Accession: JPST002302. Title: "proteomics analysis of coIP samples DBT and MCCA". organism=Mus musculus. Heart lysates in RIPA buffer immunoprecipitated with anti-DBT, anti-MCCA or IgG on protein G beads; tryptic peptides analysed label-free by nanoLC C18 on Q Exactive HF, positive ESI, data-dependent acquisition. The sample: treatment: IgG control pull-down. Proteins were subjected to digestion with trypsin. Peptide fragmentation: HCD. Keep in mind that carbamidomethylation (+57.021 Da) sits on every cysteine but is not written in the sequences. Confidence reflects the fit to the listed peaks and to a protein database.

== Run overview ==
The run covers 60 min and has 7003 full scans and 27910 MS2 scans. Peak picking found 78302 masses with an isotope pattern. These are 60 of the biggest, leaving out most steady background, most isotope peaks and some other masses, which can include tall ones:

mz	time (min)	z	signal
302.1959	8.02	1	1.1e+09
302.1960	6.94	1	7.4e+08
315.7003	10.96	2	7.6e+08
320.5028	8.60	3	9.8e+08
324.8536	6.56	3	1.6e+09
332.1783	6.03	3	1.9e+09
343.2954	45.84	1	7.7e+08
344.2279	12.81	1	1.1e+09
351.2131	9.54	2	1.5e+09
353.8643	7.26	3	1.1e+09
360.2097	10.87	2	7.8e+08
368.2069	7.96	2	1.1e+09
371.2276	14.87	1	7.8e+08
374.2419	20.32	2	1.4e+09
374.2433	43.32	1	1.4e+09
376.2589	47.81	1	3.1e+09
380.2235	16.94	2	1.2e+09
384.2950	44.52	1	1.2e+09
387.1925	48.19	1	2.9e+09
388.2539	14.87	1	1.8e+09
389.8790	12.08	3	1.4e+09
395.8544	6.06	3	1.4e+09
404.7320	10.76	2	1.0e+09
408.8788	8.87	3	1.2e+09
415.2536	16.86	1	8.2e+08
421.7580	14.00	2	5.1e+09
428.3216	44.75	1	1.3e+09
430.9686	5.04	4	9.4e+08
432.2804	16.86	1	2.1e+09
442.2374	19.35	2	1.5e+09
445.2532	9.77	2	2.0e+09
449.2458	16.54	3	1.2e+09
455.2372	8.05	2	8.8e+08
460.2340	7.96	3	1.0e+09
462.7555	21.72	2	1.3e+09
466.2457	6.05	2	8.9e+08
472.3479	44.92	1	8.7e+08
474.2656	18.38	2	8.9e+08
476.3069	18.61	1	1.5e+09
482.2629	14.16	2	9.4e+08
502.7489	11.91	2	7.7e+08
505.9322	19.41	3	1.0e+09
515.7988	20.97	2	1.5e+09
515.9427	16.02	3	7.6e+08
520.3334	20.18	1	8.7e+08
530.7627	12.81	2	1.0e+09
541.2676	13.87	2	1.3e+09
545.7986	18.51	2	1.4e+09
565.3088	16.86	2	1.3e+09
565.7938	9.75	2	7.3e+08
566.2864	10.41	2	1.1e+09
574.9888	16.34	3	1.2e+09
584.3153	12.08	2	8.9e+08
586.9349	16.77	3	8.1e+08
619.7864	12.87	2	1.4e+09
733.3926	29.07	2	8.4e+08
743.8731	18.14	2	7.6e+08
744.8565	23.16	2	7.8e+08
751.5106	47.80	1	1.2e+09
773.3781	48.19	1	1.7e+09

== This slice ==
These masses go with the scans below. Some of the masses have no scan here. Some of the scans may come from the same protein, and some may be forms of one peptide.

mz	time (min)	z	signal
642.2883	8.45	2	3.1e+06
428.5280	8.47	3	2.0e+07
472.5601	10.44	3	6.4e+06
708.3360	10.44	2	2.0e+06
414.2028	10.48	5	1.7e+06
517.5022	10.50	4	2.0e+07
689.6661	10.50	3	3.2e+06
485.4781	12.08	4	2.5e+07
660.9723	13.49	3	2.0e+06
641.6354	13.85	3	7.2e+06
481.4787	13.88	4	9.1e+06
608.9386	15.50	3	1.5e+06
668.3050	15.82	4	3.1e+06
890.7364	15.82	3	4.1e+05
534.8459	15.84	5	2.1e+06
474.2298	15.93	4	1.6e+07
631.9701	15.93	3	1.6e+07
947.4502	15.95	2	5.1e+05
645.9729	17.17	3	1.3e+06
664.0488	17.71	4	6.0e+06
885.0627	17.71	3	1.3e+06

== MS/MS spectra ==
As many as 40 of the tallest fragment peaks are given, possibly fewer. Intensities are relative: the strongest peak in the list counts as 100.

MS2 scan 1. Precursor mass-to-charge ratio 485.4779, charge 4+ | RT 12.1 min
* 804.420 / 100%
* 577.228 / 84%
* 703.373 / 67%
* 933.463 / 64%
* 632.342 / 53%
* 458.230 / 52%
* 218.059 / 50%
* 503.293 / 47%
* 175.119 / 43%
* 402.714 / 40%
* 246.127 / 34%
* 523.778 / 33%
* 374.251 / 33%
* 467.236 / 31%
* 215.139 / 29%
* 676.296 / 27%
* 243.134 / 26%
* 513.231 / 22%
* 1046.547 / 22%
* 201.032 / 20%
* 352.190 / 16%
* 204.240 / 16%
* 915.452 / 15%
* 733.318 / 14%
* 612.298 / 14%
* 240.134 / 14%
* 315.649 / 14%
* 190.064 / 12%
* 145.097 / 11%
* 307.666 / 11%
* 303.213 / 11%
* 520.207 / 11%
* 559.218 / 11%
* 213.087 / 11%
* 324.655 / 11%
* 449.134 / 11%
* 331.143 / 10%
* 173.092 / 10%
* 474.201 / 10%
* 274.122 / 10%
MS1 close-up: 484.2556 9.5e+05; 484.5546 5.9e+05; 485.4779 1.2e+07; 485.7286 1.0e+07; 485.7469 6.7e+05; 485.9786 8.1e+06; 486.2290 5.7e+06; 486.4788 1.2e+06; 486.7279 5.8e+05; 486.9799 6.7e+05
Top hit: KM[+15.9949]EDGVGCLETAEEAKR (prob. 99%)
From: Myosin-9 (Myh9, Q8VDD5)
Fragment matches: 145.097 = internal TA-CO; 173.092 = internal TA; 175.119 = y1; 190.064 = internal GC-CO; 215.139 = internal LE-CO; 218.059 = internal GC; 243.134 = internal LE; 246.127 = internal CL-CO; 274.122 = internal CL; 303.213 = y2; 307.666 = y5-H2O++; 331.143 = internal GCL; 352.190 = y6++; 374.251 = y3; 402.714 = y7++; 449.134 = internal M[+15.9949]EDG; 458.230 = y8-H2O++; 467.236 = y8++; 503.293 = y4; 513.231 = b5-CH4SO; 520.207 = b4; 523.778 = y9++; 559.218 = b5-H2O; 577.228 = b5; 612.298 = b6-CH4SO; 632.342 = y5; 676.296 = b6; 703.373 = y6; 733.318 = b7; 804.420 = y7; 915.452 = y8-H2O; 933.463 = y8; 1046.547 = y9

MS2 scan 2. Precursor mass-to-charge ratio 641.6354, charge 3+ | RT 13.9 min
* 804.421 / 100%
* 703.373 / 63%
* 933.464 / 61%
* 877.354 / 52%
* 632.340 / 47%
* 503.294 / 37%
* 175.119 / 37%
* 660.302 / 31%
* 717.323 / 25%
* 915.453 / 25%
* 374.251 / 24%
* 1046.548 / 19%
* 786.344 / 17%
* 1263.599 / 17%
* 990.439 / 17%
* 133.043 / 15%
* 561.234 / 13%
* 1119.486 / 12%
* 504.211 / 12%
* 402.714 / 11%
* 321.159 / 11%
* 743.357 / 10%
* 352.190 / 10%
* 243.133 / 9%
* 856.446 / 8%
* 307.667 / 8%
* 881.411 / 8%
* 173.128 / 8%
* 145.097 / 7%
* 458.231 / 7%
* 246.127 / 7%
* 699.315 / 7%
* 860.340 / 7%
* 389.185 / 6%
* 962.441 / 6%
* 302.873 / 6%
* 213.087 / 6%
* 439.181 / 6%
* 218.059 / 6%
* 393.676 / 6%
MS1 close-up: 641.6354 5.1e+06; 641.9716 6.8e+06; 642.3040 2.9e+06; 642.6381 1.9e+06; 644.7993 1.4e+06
Against scan 1, the neutral mass is about 16.00 Da lighter. Recurring here: that scan's y4, y5, y6, y6++, y7, y7++, y8 and y9. Shifted by that mass: scan 1's b4 to 504.211, b5 to 561.234, b6 to 660.302, b7 to 717.323.
Top hit: KMEDGVGCLETAEEAKR (prob. 99%)
From: Myosin-9 (Myh9, Q8VDD5)
Fragment matches: 133.043 = imm C(cam); 175.119 = y1; 218.059 = internal GC; 243.133 = internal LE; 307.667 = y5-H2O++; 352.190 = y6++; 374.251 = y3; 389.185 = b3; 402.714 = y7++; 439.181 = b8++; 458.231 = y8-H2O++; 503.294 = y4; 504.211 = b4; 561.234 = b5; 632.340 = y5; 660.302 = b6; 699.315 = b7-H2O; 703.373 = y6; 717.323 = b7; 804.421 = y7; 877.354 = b8; 915.453 = y8-H2O; 933.464 = y8; 962.441 = a9; 990.439 = b9; 1046.548 = y9; 1119.486 = b10; 1263.599 = y11

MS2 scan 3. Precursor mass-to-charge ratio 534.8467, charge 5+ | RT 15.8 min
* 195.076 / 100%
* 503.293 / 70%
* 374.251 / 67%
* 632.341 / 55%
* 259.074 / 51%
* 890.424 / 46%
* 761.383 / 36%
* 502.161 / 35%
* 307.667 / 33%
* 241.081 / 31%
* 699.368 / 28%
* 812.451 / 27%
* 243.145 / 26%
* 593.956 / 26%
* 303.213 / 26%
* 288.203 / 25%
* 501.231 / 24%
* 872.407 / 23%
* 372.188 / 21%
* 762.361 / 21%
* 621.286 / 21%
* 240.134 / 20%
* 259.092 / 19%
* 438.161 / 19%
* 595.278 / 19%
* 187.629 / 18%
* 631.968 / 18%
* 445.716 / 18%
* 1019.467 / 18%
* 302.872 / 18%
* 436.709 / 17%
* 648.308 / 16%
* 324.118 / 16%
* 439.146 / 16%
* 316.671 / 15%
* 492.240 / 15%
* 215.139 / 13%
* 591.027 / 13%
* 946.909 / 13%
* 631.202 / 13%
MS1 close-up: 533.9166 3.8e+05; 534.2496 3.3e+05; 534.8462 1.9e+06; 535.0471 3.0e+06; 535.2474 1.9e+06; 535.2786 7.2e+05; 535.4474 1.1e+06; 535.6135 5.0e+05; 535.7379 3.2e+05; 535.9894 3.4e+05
Top hit: QM[+15.9949]EDEKNSFREQLEEEEEAKR (prob. 90%)
From: Myosin-9 (Myh9, Q8VDD5)
Fragment matches: 187.629 = y3++; 241.081 = internal EE-H2O; 243.145 = y4-H2O++; 259.074 = b2-NH3; 259.092 = internal EE; 303.213 = y2; 307.667 = y5-H2O++; 316.671 = y5++; 372.188 = y6-H2O++; 374.251 = y3; 436.709 = y7-H2O++; 445.716 = y7++; 501.231 = y8-H2O++; 502.161 = b4-H2O; 503.293 = y4; 593.956 = y14+++; 631.202 = b5-H2O; 631.968 = y15+++; 632.341 = y5; 761.383 = y6; 872.407 = y7-H2O; 890.424 = y7; 946.909 = b15-NH3++; 1019.467 = y8

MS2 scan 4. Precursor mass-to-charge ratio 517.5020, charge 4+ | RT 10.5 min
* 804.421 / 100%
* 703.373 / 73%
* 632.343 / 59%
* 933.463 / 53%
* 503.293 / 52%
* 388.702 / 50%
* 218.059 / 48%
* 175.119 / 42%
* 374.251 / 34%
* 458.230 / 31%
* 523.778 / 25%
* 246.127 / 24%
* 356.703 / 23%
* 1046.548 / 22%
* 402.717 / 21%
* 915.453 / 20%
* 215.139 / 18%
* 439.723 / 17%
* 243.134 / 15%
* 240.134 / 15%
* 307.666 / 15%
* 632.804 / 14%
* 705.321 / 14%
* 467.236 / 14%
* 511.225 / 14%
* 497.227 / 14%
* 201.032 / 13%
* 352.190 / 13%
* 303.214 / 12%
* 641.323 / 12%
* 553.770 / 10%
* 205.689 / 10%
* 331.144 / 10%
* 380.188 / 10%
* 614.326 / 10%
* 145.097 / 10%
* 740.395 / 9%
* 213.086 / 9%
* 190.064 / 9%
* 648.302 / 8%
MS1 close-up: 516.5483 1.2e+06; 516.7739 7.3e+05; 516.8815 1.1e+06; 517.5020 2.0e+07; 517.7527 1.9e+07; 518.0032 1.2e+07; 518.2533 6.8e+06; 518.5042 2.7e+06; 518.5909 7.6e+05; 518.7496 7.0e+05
Relative to scan 1, the neutral mass is about 128.10 Da heavier. Shared peaks include that scan's y6, y6++, y7, y7++, y8, y8++, y9 and y9++. Shifted by that mass: that scan's b4 to 648.302 (b5 here), b5 to 705.321 (b6 here).
Top hit: KKM[+15.9949]EDGVGCLETAEEAKR (prob. 99%)
From: Myosin-9 (Myh9, Q8VDD5)
Fragment matches: 175.119 = y1; 190.064 = internal GC-CO; 215.139 = internal LE-CO; 218.059 = internal GC; 243.134 = internal LE; 303.214 = y2; 307.666 = y5-H2O++; 331.144 = internal GCL; 352.190 = y6++; 374.251 = y3; 402.717 = y7++; 458.230 = y8-H2O++; 467.236 = y8++; 503.293 = y4; 511.225 = b9++; 523.778 = y9++; 614.326 = y5-H2O; 641.323 = b6-CH4SO; 648.302 = b5; 703.373 = y6; 705.321 = b6; 740.395 = b7-CH4SO; 804.421 = y7; 915.453 = y8-H2O; 933.463 = y8; 1046.548 = y9

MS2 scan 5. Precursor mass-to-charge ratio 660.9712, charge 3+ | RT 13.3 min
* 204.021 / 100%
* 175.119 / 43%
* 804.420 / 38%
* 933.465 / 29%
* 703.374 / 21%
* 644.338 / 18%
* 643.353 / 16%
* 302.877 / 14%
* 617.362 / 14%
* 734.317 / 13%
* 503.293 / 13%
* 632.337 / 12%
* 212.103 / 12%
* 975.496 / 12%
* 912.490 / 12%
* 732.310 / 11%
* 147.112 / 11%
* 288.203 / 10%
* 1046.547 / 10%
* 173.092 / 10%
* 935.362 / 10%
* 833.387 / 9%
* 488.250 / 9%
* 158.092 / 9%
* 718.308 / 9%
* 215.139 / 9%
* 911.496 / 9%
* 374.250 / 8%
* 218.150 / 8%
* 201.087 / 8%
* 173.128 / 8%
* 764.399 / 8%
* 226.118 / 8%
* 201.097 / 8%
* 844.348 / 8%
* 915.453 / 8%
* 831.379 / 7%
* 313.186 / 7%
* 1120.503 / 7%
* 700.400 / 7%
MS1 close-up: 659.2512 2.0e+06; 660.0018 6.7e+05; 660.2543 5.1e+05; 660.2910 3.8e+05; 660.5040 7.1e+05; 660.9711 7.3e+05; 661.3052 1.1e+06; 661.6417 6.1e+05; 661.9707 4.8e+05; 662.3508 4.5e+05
Against scan 1, the neutral mass is about 42.01 Da heavier. Shared peaks include scan 1's y1, y3, y4, y5, y6, y7, y8 and y9. Moved by the same mass: scan 1's b6 to 718.308.
Top hit: [+42.0106]-KM[+15.9949]EDGVGCLETAEEAKR (prob. 90%); K[+42.0106]M[+15.9949]EDGVGCLETAEEAKR (prob. 10%)
These differ only in where the modification sits.
From: Myosin-9 (Myh9, Q8VDD5)
Fragment matches (top candidate): 158.092 = y1-NH3; 175.119 = y1; 374.250 = y3; 503.293 = y4; 632.337 = y5; 703.374 = y6; 718.308 = b6; 804.420 = y7; 915.453 = y8-H2O; 933.465 = y8; 935.362 = b8; 1046.547 = y9

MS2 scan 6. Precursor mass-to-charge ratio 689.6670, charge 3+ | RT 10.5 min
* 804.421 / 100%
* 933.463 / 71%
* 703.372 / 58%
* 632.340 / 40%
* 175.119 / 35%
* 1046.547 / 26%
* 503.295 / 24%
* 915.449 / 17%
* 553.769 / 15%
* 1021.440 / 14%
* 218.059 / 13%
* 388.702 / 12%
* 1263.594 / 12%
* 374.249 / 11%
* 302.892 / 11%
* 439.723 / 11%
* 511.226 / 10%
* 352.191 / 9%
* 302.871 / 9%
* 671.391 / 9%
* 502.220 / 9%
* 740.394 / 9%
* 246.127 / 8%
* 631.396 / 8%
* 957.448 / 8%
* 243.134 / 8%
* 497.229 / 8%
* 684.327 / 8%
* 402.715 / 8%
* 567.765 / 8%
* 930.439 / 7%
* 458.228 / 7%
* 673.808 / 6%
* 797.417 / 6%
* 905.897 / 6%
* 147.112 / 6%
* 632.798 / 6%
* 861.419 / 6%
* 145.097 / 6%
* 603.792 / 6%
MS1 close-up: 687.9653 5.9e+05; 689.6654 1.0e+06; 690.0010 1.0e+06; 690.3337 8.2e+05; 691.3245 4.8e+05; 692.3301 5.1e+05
Same neutral mass as scan 4, in a different charge state and at about the same time. The peaks in common include scan 4's y3, y4, y6, y6++, y7, y7++, y8 and y9.
Top hit: KKM[+15.9949]EDGVGCLETAEEAKR (prob. 99%)
From: Myosin-9 (Myh9, Q8VDD5)
Fragment matches: 175.119 = y1; 218.059 = internal GC; 243.134 = internal LE; 352.191 = y6++; 374.249 = y3; 402.715 = y7++; 458.228 = y8-H2O++; 502.220 = b9-H2O++; 503.295 = y4; 511.226 = b9++; 567.765 = b10++; 603.792 = y10++; 632.340 = y5; 673.808 = b12-H2O++; 703.372 = y6; 740.394 = b7-CH4SO; 797.417 = b8-CH4SO; 804.421 = y7; 861.419 = b8; 905.897 = y16++; 915.449 = y8-H2O; 933.463 = y8; 957.448 = b9-CH4SO; 1021.440 = b9; 1046.547 = y9

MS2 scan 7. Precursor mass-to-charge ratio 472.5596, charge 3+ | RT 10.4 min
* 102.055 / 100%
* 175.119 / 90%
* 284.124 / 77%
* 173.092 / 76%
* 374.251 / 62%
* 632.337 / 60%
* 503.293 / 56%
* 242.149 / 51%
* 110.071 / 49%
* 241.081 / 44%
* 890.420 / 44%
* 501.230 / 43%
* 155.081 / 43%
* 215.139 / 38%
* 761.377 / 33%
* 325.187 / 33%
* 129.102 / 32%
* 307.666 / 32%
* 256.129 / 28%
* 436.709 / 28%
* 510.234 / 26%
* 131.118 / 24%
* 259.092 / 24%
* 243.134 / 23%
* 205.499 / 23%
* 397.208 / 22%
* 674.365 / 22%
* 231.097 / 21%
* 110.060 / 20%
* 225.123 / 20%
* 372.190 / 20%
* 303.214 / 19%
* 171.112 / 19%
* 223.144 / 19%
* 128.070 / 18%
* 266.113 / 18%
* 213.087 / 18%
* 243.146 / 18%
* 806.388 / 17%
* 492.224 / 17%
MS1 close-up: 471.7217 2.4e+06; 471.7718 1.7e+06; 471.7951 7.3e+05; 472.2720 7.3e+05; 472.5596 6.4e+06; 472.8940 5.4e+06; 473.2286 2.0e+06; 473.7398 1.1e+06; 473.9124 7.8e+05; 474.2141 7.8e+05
Compared with scan 3, the neutral mass is about 1254.54 Da lighter. The peaks in common include scan 3's y2, y3, y4, y5, y6 and y7.
Top hit: [+26.0157]-EQLEEEEEAKR (prob. 85%); something unlisted (prob. 15%)
From: Myosin-9 (Myh9, Q8VDD5)
Fragment matches: 102.055 = imm E; 128.070 = a1; 175.119 = y1; 215.139 = internal LE-CO; 225.123 = internal LE-H2O; 231.097 = internal EE-CO; 241.081 = internal EE-H2O; 242.149 = internal QL; 243.134 = internal LE; 243.146 = y4-H2O++; 256.129 = a2; 259.092 = internal EE; 266.113 = b2-H2O; 284.124 = b2; 303.214 = y2; 307.666 = y5-H2O++; 372.190 = y6-H2O++; 374.251 = y3; 397.208 = b3; 436.709 = y7-H2O++; 501.230 = y8-H2O++; 503.293 = y4; 510.234 = y8++; 632.337 = y5; 761.377 = y6; 890.420 = y7

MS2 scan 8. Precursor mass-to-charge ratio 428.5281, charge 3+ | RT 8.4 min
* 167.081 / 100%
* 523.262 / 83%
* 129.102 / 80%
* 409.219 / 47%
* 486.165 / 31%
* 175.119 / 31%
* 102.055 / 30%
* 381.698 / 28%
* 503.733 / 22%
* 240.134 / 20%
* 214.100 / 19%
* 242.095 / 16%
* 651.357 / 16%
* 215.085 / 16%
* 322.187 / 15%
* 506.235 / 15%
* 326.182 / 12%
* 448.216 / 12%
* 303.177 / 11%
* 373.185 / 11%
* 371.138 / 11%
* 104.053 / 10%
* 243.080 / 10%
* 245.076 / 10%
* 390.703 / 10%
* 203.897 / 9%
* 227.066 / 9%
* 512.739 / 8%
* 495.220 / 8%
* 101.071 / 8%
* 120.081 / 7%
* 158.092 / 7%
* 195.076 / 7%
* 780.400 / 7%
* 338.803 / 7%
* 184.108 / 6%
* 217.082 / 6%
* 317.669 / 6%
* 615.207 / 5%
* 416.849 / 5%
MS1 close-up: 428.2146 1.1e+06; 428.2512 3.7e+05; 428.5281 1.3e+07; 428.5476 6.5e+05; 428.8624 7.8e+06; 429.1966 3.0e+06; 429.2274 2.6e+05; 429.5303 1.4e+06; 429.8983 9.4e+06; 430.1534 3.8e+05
Top hit: QMEDEKNSFR (prob. 99%)
From: Myosin-9 (Myh9, Q8VDD5)
Fragment matches: 101.071 = a1; 102.055 = imm E; 104.053 = imm M; 120.081 = imm F; 158.092 = y1-NH3; 175.119 = y1; 217.082 = internal ED-CO; 227.066 = internal ED-H2O; 242.095 = b2-H2O; 243.080 = b2-NH3; 245.076 = internal ED; 317.669 = y5-NH3++; 322.187 = y2; 326.182 = y5++; 371.138 = b3-H2O; 381.698 = y6-H2O++; 390.703 = y6++; 409.219 = y3; 448.216 = y7++; 486.165 = b4-H2O; 503.733 = y8-H2O++; 506.235 = y4-NH3; 512.739 = y8++; 523.262 = y4; 615.207 = b5-H2O; 651.357 = y5; 780.400 = y6

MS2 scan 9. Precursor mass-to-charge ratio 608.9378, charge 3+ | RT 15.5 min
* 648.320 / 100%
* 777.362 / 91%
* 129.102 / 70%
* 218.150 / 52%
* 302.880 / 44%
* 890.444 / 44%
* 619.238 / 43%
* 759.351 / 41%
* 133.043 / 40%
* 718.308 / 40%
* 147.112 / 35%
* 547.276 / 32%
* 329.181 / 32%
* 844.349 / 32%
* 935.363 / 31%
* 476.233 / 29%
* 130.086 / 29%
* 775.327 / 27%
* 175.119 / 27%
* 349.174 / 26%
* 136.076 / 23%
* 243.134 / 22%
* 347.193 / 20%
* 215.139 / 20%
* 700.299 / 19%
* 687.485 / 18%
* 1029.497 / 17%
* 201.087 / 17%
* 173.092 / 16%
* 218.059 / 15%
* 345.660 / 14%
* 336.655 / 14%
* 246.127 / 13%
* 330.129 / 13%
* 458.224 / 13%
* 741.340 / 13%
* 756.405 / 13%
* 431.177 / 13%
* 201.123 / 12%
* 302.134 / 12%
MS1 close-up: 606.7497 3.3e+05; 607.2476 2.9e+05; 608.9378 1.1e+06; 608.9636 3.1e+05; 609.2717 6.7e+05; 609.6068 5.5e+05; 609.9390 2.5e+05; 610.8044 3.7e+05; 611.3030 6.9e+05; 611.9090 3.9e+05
Against scan 5, the neutral mass is about 156.10 Da lighter. Recurring here: scan 5's b6 and b8. Shifted by that mass: scan 5's y3 to 218.150 (y2 here), y4 to 347.193 (y3 here), y5 to 476.233 (y4 here), y6 to 547.276 (y5 here), y7 to 648.320 (y6 here).
Top hit: [+42.0106]-KM[+15.9949]EDGVGCLETAEEAK (prob. 95%)
From: Myosin-9 (Myh9, Q8VDD5)
Fragment matches: 129.102 = y1-H2O; 130.086 = y1-NH3; 133.043 = imm C(cam); 147.112 = y1; 173.092 = internal TA; 201.087 = internal AE; 201.123 = y2-NH3; 215.139 = internal LE-CO; 218.059 = internal GC; 218.150 = y2; 243.134 = internal LE; 302.134 = internal ETA; 329.181 = y3-H2O; 330.129 = internal AEE; 347.193 = y3; 431.177 = internal ETAE; 458.224 = y4-H2O; 476.233 = y4; 547.276 = y5; 619.238 = b5; 648.320 = y6; 700.299 = b6-H2O; 718.308 = b6; 759.351 = y7-H2O; 775.327 = b7; 777.362 = y7; 890.444 = y8; 935.363 = b8

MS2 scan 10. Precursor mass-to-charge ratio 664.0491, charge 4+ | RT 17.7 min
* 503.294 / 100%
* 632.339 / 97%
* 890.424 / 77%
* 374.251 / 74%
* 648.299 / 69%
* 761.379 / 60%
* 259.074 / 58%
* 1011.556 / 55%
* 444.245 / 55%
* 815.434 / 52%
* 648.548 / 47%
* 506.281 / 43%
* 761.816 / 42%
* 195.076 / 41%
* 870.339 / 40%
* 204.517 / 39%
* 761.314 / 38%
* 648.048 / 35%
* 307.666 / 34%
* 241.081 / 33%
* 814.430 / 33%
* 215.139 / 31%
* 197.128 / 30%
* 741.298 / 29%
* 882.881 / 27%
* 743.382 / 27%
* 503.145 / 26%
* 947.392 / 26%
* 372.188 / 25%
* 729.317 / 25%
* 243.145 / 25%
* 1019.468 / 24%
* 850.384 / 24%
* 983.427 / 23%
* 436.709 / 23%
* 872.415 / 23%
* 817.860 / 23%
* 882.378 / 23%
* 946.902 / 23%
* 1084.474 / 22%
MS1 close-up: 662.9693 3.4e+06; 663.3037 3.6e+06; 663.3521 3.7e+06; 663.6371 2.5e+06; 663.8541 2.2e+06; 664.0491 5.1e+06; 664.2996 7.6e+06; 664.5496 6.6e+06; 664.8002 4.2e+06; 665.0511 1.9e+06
Compared with scan 3, this peptide measures about 17.03 Da lighter. The peaks in common include scan 3's y3, y4, y5, y6, y7 and y8.
Top hit: [-17.0265]-QM[+15.9949]EDEKNSFREQLEEEEEAKR (prob. 90%)
From: Myosin-9 (Myh9, Q8VDD5)
Fragment matches: 195.076 = b2-CH4SO; 243.145 = y4-H2O++; 259.074 = b2; 307.666 = y5-H2O++; 372.188 = y6-H2O++; 374.251 = y3; 436.709 = y7-H2O++; 503.145 = b4; 503.294 = y4; 632.339 = y5; 648.048 = p-CH4SO++++; 648.299 = p-CH4SO++++ isotope; 648.548 = p-CH4SO++++ 2nd isotope; 761.314 = b12++; 761.379 = y6; 761.816 = b12++ isotope; 817.860 = b13++; 872.415 = y7-H2O; 882.378 = b14++; 882.881 = b14++ isotope; 890.424 = y7; 946.902 = b15++; 1019.468 = y8

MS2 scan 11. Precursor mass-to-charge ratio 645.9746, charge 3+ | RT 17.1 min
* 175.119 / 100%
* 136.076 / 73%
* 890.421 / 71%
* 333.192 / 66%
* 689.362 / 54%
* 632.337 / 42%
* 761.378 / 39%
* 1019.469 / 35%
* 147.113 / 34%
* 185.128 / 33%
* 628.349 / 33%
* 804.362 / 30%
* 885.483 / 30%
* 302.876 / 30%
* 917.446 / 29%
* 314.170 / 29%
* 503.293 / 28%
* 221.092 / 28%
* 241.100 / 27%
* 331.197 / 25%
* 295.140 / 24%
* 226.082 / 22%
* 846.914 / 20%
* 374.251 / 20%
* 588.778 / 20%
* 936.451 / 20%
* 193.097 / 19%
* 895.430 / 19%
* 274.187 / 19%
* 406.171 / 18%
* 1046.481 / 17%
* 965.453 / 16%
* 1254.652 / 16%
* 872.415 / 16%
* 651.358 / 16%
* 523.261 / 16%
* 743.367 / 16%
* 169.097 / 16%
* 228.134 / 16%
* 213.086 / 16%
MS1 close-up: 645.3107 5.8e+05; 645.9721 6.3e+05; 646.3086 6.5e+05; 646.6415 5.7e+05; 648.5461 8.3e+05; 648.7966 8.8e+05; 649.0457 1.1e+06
Relative to scan 7, this peptide measures about 520.24 Da heavier. Recurring here: that scan's y1, y3, y4, y5, y6 and y7. Moved by the same mass: scan 7's b2 to 804.362 (b6 here), b3 to 917.446 (b7 here).
Top hit: [+42.0106]-NSFREQLEEEEEAKR (prob. 85%); something unlisted (prob. 15%)
From: Myosin-9 (Myh9, Q8VDD5)
Fragment matches: 175.119 = y1; 226.082 = b2-H2O; 374.251 = y3; 503.293 = y4; 632.337 = y5; 743.367 = y6-H2O; 761.378 = y6; 804.362 = b6; 846.914 = y13++; 872.415 = y7-H2O; 890.421 = y7; 917.446 = b7; 1019.469 = y8; 1046.481 = b8

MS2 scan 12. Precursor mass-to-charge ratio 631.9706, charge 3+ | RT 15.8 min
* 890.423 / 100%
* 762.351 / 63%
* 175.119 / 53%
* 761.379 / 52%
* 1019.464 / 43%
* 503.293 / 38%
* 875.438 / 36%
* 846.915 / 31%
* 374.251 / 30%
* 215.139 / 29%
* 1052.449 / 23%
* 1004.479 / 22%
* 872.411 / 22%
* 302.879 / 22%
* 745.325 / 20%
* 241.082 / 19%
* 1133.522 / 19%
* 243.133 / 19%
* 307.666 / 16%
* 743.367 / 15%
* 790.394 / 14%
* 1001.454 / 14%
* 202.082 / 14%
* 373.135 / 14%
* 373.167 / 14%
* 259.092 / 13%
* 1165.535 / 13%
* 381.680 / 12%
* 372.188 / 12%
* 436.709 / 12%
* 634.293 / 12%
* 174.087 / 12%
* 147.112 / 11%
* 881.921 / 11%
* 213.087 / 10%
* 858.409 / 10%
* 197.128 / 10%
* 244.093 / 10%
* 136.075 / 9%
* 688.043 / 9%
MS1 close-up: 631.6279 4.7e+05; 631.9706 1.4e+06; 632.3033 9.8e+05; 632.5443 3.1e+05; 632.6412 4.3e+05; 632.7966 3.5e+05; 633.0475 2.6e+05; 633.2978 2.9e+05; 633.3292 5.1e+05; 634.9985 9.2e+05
Relative to scan 11, the neutral mass is about 42.01 Da lighter. The peaks in common include scan 11's y1, y3, y4, y6, y7, y8 and y13++. Moved by the same mass: scan 11's b6 to 762.351, b7 to 875.438, b8 to 1004.479.
Top hit: NSFREQLEEEEEAKR (prob. 99%)
From: Myosin-9 (Myh9, Q8VDD5)
Fragment matches: 174.087 = a2; 175.119 = y1; 202.082 = b2; 215.139 = internal LE-CO; 241.082 = internal EE-H2O; 243.133 = internal LE; 259.092 = internal EE; 307.666 = y5-H2O++; 372.188 = y6-H2O++; 373.167 = b6-NH3++; 374.251 = y3; 381.680 = b6++; 436.709 = y7-H2O++; 503.293 = y4; 634.293 = b5; 743.367 = y6-H2O; 745.325 = b6-NH3; 761.379 = y6; 762.351 = b6; 846.915 = y13++; 858.409 = b7-NH3; 872.411 = y7-H2O; 875.438 = b7; 881.921 = y14-NH3++; 890.423 = y7; 1001.454 = y8-H2O; 1004.479 = b8; 1019.464 = y8; 1133.522 = b9

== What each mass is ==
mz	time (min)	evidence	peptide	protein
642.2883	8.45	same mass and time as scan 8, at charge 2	QMEDEKNSFR	Myh9
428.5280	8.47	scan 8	QMEDEKNSFR	Myh9
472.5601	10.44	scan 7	[+26.0157]-EQLEEEEEAKR	Myh9
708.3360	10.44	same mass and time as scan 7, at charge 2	[+26.0157]-EQLEEEEEAKR	Myh9
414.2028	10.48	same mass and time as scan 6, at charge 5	KKM[+15.9949]EDGVGCLETAEEAKR	Myh9
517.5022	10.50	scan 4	KKM[+15.9949]EDGVGCLETAEEAKR	Myh9
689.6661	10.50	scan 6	KKM[+15.9949]EDGVGCLETAEEAKR	Myh9
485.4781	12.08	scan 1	KM[+15.9949]EDGVGCLETAEEAKR	Myh9
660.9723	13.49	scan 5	[+42.0106]-KM[+15.9949]EDGVGCLETAEEAKR (site uncertain)	Myh9
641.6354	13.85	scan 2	KMEDGVGCLETAEEAKR	Myh9
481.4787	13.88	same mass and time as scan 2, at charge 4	KMEDGVGCLETAEEAKR	Myh9
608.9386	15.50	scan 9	[+42.0106]-KM[+15.9949]EDGVGCLETAEEAK	Myh9
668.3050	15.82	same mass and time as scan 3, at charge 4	QM[+15.9949]EDEKNSFREQLEEEEEAKR	Myh9
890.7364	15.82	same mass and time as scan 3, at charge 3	QM[+15.9949]EDEKNSFREQLEEEEEAKR	Myh9
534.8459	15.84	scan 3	QM[+15.9949]EDEKNSFREQLEEEEEAKR	Myh9
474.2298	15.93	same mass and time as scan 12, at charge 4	NSFREQLEEEEEAKR	Myh9
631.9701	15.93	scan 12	NSFREQLEEEEEAKR	Myh9
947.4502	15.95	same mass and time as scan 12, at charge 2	NSFREQLEEEEEAKR	Myh9
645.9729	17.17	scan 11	[+42.0106]-NSFREQLEEEEEAKR	Myh9
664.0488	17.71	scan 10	[-17.0265]-QM[+15.9949]EDEKNSFREQLEEEEEAKR	Myh9
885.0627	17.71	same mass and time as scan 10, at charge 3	[-17.0265]-QM[+15.9949]EDEKNSFREQLEEEEEAKR	Myh9

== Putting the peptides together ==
- Scans 1, 2, 3, 4, 5, 6, 7, 8, 9, 10, 11 and 12: 7 peptides of Myosin-9 (Myh9, Q8VDD5). These scans cover residues 1333-1353 and 1371-1388 of its 1960 residues.